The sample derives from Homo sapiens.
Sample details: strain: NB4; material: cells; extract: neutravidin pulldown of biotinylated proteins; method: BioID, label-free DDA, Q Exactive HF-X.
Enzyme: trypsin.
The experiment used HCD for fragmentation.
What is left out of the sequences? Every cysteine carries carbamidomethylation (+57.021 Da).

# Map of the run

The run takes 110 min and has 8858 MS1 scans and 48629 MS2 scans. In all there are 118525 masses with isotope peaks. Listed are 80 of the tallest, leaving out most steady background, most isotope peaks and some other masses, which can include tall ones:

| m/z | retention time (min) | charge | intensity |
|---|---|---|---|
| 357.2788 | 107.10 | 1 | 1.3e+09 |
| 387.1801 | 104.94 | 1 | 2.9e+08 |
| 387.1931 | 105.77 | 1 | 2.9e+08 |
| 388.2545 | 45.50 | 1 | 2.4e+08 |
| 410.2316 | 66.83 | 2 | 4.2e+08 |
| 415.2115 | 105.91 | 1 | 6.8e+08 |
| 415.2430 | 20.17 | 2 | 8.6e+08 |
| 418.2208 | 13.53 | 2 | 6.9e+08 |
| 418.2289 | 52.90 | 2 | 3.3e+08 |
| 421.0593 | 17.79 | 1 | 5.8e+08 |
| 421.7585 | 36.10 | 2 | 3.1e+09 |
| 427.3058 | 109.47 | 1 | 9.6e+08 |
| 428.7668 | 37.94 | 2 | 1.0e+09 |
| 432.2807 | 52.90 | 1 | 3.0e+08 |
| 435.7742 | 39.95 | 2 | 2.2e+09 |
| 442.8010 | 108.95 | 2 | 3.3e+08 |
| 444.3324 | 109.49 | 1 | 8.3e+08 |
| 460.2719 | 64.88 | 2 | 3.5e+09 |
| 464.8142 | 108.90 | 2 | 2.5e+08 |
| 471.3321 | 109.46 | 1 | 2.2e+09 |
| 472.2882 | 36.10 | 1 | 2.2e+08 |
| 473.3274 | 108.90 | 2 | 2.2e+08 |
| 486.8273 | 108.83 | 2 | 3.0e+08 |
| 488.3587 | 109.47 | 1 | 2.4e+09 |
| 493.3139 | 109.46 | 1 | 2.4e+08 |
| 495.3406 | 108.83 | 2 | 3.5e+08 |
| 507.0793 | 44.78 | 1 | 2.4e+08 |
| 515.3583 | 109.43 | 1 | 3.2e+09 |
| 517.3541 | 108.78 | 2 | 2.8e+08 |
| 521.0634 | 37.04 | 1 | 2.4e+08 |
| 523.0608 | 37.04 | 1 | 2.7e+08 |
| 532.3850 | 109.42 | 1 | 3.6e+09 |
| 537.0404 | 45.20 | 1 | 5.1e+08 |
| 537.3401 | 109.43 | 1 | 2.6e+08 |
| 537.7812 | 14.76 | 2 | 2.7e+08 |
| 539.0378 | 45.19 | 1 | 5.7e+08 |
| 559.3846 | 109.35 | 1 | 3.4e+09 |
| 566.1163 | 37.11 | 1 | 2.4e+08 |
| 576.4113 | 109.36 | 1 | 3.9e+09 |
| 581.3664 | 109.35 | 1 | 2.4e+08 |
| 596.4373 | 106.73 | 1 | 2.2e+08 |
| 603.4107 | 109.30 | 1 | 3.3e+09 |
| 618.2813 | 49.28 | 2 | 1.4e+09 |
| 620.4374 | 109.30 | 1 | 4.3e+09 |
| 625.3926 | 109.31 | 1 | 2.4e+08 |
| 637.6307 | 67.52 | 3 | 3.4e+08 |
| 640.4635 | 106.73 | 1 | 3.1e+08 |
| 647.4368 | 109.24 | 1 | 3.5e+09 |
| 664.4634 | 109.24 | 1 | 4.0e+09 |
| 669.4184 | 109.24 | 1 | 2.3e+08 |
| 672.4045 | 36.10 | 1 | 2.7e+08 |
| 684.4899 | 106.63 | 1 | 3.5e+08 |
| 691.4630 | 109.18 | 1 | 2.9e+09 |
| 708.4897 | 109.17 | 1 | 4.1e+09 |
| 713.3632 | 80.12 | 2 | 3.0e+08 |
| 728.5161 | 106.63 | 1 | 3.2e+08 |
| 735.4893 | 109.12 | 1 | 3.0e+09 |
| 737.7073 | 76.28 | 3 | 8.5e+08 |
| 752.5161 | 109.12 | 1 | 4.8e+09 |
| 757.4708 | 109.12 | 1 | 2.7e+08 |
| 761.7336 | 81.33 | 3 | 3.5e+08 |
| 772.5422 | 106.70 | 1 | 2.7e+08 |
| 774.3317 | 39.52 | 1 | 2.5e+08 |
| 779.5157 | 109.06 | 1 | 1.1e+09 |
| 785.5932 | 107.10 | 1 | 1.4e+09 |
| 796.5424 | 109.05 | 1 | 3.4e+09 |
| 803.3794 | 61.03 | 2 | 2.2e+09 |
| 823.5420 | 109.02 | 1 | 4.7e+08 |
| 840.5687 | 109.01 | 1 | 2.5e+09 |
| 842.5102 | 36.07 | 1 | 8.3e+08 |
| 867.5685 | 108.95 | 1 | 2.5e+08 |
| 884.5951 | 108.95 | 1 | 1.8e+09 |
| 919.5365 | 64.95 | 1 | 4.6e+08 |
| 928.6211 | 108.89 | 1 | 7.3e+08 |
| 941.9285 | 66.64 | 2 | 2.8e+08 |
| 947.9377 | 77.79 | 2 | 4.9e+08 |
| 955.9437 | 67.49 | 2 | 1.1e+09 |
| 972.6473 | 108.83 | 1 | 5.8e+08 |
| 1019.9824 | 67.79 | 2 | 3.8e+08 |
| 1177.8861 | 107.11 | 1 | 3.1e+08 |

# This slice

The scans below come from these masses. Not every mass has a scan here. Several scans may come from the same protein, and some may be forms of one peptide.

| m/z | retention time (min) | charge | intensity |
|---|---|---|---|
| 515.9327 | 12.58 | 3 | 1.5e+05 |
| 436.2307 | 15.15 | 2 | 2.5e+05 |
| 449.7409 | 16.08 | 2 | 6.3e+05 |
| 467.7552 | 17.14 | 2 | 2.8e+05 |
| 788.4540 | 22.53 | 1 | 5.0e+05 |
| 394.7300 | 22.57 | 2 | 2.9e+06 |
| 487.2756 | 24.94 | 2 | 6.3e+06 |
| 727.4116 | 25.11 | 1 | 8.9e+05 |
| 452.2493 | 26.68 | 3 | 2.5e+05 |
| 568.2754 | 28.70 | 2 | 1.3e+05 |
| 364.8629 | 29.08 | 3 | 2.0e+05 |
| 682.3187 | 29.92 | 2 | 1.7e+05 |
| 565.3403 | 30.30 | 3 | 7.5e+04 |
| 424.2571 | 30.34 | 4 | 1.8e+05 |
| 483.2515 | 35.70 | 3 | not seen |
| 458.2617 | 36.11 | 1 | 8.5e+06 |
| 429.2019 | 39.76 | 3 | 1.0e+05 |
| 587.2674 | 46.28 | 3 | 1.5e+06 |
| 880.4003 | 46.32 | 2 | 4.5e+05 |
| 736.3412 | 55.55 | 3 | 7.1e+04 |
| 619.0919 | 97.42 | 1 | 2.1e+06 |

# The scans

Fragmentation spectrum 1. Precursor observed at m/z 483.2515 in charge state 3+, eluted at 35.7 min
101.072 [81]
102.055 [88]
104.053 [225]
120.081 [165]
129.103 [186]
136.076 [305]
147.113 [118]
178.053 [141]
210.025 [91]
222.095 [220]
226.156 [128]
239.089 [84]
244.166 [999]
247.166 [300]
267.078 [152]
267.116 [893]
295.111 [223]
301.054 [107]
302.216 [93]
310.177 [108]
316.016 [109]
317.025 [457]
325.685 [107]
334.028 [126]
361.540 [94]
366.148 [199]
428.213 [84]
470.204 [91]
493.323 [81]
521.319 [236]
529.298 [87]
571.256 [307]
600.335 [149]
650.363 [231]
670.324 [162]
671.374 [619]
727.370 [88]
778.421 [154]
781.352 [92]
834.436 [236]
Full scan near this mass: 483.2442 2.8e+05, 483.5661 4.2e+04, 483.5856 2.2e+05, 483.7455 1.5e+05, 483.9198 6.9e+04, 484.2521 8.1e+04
Peptide call: GPRPLEQVTCYK [99%]
Peak annotations: 101.072 [immonium Q], 102.055 [immonium E], 129.103 [y1-H2O], 136.076 [immonium Y], 147.113 [y1], 310.177 [y2], 325.685 [b6^2], 470.204 [y3], 493.323 [a5], 521.319 [b5], 571.256 [y4], 650.363 [b6], 670.324 [y5], 778.421 [b7], 781.352 [y6-NH3]
Further peaks fit a co-eluting peptide: MYAALGDPK [z=2] - 244.166 [y2], 295.111 [b2], 366.148 [b3], 529.298 [y5], 600.335 [y6], 671.374 [y7], 834.436 [y8]

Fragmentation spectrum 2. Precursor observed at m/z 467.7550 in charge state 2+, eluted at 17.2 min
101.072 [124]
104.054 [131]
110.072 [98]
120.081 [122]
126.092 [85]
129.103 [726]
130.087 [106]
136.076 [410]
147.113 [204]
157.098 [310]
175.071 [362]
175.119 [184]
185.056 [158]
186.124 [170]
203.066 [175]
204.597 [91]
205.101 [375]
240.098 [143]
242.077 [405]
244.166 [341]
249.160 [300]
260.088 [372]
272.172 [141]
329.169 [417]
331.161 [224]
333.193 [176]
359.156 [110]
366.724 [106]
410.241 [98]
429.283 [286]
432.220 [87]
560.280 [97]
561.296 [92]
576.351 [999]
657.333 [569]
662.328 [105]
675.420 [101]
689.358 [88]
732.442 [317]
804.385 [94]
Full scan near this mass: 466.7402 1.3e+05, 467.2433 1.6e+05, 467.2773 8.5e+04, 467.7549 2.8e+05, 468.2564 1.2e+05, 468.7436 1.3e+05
Peptide call: DSGVFGKPK [99%]
Peak annotations: 120.081 [immonium F], 129.103 [y1-H2O], 130.087 [y1-NH3], 147.113 [y1], 157.098 [GV internal], 175.071 [a2], 185.056 [b2-H2O], 186.124 [GK internal], 203.066 [b2], 242.077 [b3-H2O], 244.166 [y2], 260.088 [b3], 331.161 [a4], 333.193 [FGK internal], 359.156 [b4], 366.724 [y7^2], 410.241 [y8^2], 429.283 [y4], 576.351 [y5], 675.420 [y6], 732.442 [y7]

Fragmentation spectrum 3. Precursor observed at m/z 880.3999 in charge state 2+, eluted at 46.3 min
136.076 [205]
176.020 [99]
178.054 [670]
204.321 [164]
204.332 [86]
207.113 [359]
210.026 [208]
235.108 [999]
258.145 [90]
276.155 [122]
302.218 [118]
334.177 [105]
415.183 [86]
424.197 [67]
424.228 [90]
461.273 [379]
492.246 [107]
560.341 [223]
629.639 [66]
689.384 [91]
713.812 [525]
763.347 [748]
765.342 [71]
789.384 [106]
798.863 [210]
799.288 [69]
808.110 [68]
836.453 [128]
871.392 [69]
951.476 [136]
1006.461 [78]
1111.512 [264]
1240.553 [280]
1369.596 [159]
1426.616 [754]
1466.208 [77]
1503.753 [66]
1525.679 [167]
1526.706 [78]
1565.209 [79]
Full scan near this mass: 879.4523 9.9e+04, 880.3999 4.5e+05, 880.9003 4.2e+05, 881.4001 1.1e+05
Peptide call: YAVGEECDFEVGKEK [99%]
Peak annotations: 136.076 [immonium Y], 207.113 [a2], 235.108 [b2], 258.145 [y2-H2O], 276.155 [y2], 334.177 [b3], 415.183 [VGEE internal], 461.273 [y4], 560.341 [y5], 689.384 [y6], 713.812 [y12^2], 763.347 [y13^2], 798.863 [y14^2], 836.453 [y7], 871.392 [precursor-H2O^2], 951.476 [y8], 1111.512 [y9], 1240.553 [y10], 1369.596 [y11], 1426.616 [y12], 1525.679 [y13]

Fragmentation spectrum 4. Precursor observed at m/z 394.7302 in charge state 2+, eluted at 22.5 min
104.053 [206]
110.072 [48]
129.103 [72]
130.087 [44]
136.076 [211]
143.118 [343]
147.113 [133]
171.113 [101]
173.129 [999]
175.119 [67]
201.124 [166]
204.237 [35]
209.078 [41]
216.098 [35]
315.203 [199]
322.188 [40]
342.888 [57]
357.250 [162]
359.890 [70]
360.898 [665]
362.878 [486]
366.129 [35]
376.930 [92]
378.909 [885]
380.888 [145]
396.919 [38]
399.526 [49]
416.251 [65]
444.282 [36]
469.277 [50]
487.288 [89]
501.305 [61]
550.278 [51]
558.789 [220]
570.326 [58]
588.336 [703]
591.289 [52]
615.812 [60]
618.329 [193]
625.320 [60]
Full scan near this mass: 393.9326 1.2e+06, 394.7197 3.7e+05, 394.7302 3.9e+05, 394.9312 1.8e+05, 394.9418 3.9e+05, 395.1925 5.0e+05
Peptide call: SLSGSPLK [99%]
Peak annotations: 129.103 [y1-H2O], 130.087 [y1-NH3], 147.113 [y1], 173.129 [a2], 201.124 [b2], 357.250 [y3], 444.282 [y4], 501.305 [y5], 570.326 [y6-H2O], 588.336 [y6]
Further peaks fit a co-eluting peptide: GLMATPAK [z=2] - 171.113 [b2], 315.203 [y3], 416.251 [y4], 487.288 [y5], 618.329 [y6]

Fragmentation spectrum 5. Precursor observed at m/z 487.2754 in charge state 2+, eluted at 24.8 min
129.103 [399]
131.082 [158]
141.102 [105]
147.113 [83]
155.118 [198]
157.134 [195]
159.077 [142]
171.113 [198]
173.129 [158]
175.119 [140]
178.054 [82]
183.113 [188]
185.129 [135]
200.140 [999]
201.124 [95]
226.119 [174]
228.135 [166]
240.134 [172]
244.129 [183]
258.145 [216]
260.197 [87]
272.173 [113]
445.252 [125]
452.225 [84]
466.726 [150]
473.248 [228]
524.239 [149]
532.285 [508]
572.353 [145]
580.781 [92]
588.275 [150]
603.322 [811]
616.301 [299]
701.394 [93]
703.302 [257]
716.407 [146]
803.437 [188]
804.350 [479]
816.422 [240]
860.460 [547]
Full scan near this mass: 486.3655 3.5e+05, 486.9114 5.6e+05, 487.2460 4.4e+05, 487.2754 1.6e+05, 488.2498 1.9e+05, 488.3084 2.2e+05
Peptide call: IGSLASGNVR [99%]
Peak annotations: 171.113 [b2], 175.119 [y1], 240.134 [b3-H2O], 258.145 [b3], 445.252 [y4], 532.285 [y5], 603.322 [y6], 716.407 [y7], 803.437 [y8], 860.460 [y9]
Further peaks fit a co-eluting peptide: NIALDKTDDSNPR [z=3] - 228.135 [b2], 272.173 [y2], 473.248 [y4], 588.275 [y5], 703.302 [y6], 804.350 [y7]

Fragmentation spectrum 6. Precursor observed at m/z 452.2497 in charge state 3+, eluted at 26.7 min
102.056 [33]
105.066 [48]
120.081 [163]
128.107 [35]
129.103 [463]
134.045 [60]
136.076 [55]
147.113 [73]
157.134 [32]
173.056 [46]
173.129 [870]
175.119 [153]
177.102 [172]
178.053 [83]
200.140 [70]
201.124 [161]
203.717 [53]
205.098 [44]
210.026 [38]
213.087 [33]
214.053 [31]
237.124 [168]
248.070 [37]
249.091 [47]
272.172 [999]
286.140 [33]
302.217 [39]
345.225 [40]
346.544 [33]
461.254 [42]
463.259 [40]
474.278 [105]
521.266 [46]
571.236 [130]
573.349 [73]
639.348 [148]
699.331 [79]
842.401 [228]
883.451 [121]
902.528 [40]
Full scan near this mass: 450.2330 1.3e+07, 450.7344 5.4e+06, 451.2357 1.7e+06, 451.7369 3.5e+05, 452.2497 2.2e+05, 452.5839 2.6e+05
Peptide call: SILAKPSSSPDPR [99%]
Peak annotations: 173.129 [a2], 175.119 [y1], 200.140 [AK internal], 201.124 [b2], 213.087 [PD internal], 272.172 [y2], 521.266 [y10^2], 571.236 [PSSSPD internal], 842.401 [y8]

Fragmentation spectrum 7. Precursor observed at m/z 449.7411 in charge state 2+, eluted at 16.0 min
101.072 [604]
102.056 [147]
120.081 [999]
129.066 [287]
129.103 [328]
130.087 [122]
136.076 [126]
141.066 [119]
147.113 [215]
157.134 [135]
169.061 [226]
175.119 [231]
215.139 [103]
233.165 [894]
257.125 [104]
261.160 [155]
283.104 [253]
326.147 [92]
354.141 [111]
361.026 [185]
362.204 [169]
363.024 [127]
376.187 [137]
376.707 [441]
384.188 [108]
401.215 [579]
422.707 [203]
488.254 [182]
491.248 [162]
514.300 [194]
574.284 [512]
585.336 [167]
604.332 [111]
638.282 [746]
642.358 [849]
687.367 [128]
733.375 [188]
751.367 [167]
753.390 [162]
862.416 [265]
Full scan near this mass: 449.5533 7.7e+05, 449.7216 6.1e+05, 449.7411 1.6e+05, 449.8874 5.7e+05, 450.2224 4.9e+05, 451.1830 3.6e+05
Peptide call: GAQGALPER [99%]
Peak annotations: 101.072 [a2], 102.056 [immonium E], 129.066 [b2], 175.119 [y1], 257.125 [b3], 376.707 [y7-H2O^2], 384.188 [y3-NH3], 401.215 [y3], 514.300 [y4], 585.336 [y5], 642.358 [y6], 753.390 [y7-NH3]

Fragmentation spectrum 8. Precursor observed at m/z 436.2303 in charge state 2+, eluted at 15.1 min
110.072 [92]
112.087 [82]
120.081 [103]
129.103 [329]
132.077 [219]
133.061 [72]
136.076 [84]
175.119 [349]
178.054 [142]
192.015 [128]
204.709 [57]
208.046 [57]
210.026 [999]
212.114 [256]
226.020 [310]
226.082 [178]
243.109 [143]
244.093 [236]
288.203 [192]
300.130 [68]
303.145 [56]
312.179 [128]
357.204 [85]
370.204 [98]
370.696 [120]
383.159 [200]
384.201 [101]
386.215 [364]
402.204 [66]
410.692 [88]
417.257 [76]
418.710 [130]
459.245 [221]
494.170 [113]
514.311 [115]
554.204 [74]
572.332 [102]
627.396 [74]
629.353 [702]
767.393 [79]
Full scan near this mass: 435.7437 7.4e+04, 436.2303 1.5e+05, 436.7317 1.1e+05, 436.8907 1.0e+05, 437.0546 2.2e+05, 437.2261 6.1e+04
Peptide call: NQGLFHR [99%]
Peak annotations: 110.072 [immonium H], 112.087 [immonium R-NH3], 120.081 [immonium F], 175.119 [y1], 226.082 [b2-NH3], 243.109 [b2], 300.130 [b3], 312.179 [y2], 370.696 [y6-NH3^2], 459.245 [y3], 572.332 [y4], 629.353 [y5]

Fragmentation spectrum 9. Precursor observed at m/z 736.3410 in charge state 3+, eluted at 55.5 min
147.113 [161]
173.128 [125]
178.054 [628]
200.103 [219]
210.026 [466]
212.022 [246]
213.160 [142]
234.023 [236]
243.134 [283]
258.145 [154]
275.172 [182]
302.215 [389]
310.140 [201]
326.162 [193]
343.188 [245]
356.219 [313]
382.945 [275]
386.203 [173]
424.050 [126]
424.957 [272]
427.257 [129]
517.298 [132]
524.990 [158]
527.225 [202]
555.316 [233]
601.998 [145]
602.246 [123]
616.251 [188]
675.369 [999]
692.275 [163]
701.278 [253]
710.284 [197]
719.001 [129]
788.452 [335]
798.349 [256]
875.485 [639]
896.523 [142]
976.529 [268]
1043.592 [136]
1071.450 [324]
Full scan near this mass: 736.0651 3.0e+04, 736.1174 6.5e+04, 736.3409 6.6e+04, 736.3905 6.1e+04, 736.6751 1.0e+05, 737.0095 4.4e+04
Peptide call: WRPGDADGTDCTSIGTIEQK [99%]
Peak annotations: 147.113 [y1], 243.134 [IE internal], 258.145 [y2-NH3], 275.172 [y2], 326.162 [b2-NH3], 343.188 [b2], 386.203 [y3-H2O], 517.298 [y4], 527.225 [b10-H2O^2], 616.251 [b11^2], 675.369 [y6], 701.278 [b13-H2O^2], 710.284 [b13^2], 788.452 [y7], 798.349 [b7], 875.485 [y8], 976.529 [y9], 1071.450 [b10]

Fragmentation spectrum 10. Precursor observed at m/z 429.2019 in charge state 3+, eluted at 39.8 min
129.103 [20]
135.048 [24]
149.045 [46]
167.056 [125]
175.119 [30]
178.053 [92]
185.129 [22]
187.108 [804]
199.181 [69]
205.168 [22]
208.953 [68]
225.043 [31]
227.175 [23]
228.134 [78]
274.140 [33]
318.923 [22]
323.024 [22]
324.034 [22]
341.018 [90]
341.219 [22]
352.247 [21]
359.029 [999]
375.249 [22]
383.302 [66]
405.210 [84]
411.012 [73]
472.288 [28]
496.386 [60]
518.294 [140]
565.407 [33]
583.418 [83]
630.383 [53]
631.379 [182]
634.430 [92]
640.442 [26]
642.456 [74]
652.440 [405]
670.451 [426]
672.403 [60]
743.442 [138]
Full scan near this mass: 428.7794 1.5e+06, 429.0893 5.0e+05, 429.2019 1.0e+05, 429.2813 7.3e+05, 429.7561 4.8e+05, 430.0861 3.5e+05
Peptide call: MVHIDEEMGPK [55%] or another sequence or form [45%]
Peak annotations: 129.103 [y1-H2O]

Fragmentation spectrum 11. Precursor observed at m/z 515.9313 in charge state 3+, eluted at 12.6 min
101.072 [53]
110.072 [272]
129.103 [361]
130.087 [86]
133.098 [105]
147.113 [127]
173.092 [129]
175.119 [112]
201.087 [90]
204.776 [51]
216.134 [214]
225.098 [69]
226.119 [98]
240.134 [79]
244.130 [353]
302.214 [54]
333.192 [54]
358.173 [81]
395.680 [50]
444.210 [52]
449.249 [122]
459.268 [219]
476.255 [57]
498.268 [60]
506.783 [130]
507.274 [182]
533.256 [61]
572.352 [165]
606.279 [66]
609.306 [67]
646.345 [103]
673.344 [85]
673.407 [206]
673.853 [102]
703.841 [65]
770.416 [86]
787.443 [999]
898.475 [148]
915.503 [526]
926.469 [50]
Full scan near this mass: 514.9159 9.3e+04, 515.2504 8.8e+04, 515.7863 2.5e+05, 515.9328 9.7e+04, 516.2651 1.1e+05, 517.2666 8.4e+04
Peptide call: AEKDAEQKIEEQK [99%]
Peak annotations: 101.072 [immonium Q], 129.103 [y1-H2O], 130.087 [y1-NH3], 147.113 [y1], 173.092 [a2], 201.087 [b2], 444.210 [b4], 498.268 [b9-H2O^2], 507.274 [b9^2], 533.256 [y4], 609.306 [y10^2], 646.345 [y5], 673.344 [y11^2]

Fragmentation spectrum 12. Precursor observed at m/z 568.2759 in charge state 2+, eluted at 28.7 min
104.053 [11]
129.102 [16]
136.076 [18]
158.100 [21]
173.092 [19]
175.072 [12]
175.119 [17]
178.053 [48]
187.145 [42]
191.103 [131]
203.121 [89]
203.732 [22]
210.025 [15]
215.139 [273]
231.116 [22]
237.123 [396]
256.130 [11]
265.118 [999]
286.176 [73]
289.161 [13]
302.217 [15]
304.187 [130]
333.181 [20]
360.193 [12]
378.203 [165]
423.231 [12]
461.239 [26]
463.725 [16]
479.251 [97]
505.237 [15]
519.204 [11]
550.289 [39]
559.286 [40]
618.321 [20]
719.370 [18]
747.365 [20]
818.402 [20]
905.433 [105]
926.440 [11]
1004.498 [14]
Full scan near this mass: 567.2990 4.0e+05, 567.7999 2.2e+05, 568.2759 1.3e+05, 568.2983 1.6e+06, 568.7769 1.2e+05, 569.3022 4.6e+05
Peptide call: MVSAEISENR [90%]
Peak annotations: 104.053 [immonium M], 175.119 [y1], 203.121 [a2], 231.116 [b2], 289.161 [y2], 505.237 [y4], 618.321 [y5], 747.365 [y6], 818.402 [y7], 905.433 [y8], 1004.498 [y9]

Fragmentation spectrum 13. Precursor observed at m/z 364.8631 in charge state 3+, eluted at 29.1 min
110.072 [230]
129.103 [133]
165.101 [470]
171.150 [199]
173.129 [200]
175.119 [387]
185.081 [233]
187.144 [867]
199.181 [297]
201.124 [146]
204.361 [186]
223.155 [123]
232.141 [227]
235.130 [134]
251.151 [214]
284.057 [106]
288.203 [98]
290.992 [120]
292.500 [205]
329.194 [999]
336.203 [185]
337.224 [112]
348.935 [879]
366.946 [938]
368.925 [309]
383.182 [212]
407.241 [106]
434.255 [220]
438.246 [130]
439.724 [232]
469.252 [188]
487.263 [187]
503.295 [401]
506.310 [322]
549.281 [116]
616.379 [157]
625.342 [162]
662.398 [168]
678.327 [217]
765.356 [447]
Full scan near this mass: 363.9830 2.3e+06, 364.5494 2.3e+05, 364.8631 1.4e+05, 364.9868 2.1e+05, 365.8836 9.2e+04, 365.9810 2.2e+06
Peptide call: TLLSEDMRK [99%]
Peak annotations: 129.103 [y1-H2O], 187.144 [a2], 383.182 [y6^2], 434.255 [y3], 439.724 [y7^2], 487.263 [y8-H2O^2], 549.281 [y4], 678.327 [y5], 765.356 [y6]
Further peaks fit a co-eluting peptide: VVHLGVGTPGR [z=3] - 175.119 [y1], 232.141 [y2], 329.194 [y3], 336.203 [b3], 506.310 [b5], 662.398 [b7]

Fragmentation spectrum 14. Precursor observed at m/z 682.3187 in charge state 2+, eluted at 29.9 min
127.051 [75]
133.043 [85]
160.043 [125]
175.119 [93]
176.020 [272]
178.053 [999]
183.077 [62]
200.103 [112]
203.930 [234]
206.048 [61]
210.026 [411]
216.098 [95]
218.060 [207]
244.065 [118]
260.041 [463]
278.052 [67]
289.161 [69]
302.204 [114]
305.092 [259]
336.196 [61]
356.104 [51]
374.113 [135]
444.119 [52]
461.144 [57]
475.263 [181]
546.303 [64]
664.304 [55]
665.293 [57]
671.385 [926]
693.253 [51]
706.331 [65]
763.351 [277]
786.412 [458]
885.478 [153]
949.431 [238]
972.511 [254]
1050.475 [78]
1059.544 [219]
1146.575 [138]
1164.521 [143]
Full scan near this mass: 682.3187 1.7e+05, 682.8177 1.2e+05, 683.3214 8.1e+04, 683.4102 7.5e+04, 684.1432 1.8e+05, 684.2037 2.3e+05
Peptide call: CGSSSVDPVSVNR [99%]
Peak annotations: 133.043 [a1], 175.119 [y1], 218.060 [b2], 289.161 [y2], 305.092 [b3], 336.196 [y6^2], 374.113 [b4-H2O], 461.144 [b5-H2O], 475.263 [y4], 671.385 [y6], 693.253 [b7], 786.412 [y7], 885.478 [y8], 972.511 [y9], 1059.544 [y10], 1146.575 [y11]

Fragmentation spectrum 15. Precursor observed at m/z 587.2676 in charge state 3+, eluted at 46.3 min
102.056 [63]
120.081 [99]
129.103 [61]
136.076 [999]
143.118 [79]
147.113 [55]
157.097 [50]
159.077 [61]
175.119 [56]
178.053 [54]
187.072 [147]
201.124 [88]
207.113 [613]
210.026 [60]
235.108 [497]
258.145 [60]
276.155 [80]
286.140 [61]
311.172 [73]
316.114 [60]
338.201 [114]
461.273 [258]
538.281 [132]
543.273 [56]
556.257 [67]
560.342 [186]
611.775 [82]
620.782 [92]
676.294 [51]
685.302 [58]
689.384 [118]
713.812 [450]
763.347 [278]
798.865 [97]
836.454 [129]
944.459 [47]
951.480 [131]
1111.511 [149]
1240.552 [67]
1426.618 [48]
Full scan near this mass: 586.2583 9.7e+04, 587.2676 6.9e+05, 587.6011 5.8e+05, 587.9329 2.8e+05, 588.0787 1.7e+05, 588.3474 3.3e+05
The same neutral mass as scan 3, at another charge and at about the same time. The peaks in common include scan 3's y7, y8, y9, y10, y12, y12^2, y13^2 and y14^2.
Peptide call: YAVGEECDFEVGKEK [99%]
Peak annotations: 102.056 [immonium E], 120.081 [immonium F], 129.103 [y1-H2O], 136.076 [immonium Y], 147.113 [y1], 157.097 [VG internal], 159.077 [GE-CO internal], 187.072 [GE internal], 207.113 [a2], 235.108 [b2], 258.145 [y2-H2O], 276.155 [y2], 286.140 [VGE internal], 316.114 [GEE internal], 461.273 [y4], 556.257 [y9^2], 560.342 [y5], 611.775 [y10-H2O^2], 620.782 [y10^2], 676.294 [y11-H2O^2], 685.302 [y11^2], 689.384 [y6], 713.812 [y12^2], 763.347 [y13^2], 798.865 [y14^2], 836.454 [y7], 951.480 [y8], 1111.511 [y9], 1240.552 [y10], 1426.618 [y12]

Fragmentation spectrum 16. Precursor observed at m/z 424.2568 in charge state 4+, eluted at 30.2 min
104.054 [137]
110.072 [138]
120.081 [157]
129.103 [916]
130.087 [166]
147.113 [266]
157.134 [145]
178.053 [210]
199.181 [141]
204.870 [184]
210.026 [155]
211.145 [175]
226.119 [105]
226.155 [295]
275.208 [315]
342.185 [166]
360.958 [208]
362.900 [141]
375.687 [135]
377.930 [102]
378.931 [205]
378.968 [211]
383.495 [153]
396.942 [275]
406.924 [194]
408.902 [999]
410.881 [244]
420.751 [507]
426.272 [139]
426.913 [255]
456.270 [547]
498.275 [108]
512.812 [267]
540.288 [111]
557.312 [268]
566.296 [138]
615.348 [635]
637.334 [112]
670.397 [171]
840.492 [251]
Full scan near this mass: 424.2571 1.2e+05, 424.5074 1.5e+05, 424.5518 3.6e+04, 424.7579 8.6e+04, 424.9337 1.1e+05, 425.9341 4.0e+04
Peptide call: SKPLMLIAPKPQDKK [99%]
Peak annotations: 104.054 [immonium M], 129.103 [y1-H2O], 130.087 [y1-NH3], 147.113 [y1], 275.208 [y2], 342.185 [PLM internal], 420.751 [y7^2], 426.272 [b4], 456.270 [y8^2], 512.812 [y9^2], 540.288 [b5-NH3], 557.312 [b5], 566.296 [PKPQD internal], 615.348 [y5], 670.397 [b6], 840.492 [y7]

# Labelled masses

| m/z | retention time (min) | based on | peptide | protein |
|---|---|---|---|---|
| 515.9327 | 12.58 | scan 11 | AEKDAEQKIEEQK | CCDC174 |
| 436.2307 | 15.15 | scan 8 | NQGLFHR | DIDO1 |
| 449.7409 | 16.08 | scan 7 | GAQGALPER | DIDO1 |
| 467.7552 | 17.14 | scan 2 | DSGVFGKPK | CCDC174 |
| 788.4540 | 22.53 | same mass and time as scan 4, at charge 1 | SLSGSPLK | BAZ1B |
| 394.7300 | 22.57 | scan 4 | SLSGSPLK | BAZ1B |
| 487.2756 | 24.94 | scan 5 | IGSLASGNVR | ADNP |
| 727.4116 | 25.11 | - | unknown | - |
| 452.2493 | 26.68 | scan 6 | SILAKPSSSPDPR | DIDO1 |
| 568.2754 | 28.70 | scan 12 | MVSAEISENR | SDE2 |
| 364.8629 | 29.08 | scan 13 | TLLSEDMRK | CCDC174 |
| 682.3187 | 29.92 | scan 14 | CGSSSVDPVSVNR | ARNT |
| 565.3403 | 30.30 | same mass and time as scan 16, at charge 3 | SKPLMLIAPKPQDKK | ADNP |
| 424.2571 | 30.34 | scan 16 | SKPLMLIAPKPQDKK | ADNP |
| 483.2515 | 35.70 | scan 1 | GPRPLEQVTCYK | CPSF4 |
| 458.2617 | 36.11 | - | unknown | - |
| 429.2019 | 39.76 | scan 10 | MVHIDEEMGPK (uncertain) | ADNP, if the peptide is right |
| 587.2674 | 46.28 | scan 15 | YAVGEECDFEVGKEK | BAZ1B |
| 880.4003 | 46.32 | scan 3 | YAVGEECDFEVGKEK | BAZ1B |
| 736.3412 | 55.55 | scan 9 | WRPGDADGTDCTSIGTIEQK | DIDO1 |
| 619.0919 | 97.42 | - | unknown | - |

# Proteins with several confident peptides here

- Scans 2, 11 and 13: 3 peptides of Coiled-coil domain-containing protein 174 (CCDC174, Q6PII3). These scans cover residues 37-45, 65-77 and 203-211 of its 467 residues.
- Scans 3, 4 and 15: 2 peptides of Tyrosine-protein kinase BAZ1B (BAZ1B, Q9UIG0). These scans cover residues 114-128 and 345-352 of its 1483 residues.
- Scans 5 and 16: 2 peptides of Activity-dependent neuroprotector homeobox protein (ADNP, Q9H2P0). These scans cover residues 265-279 and 287-296 of its 1102 residues. Scan 10 may belong here too.
- Scans 6, 7, 8 and 9: 4 peptides of Death-inducer obliterator 1 (DIDO1, Q9BTC0). These scans cover residues 340-359, 737-743, 1011-1023 and 1585-1593 of its 2240 residues.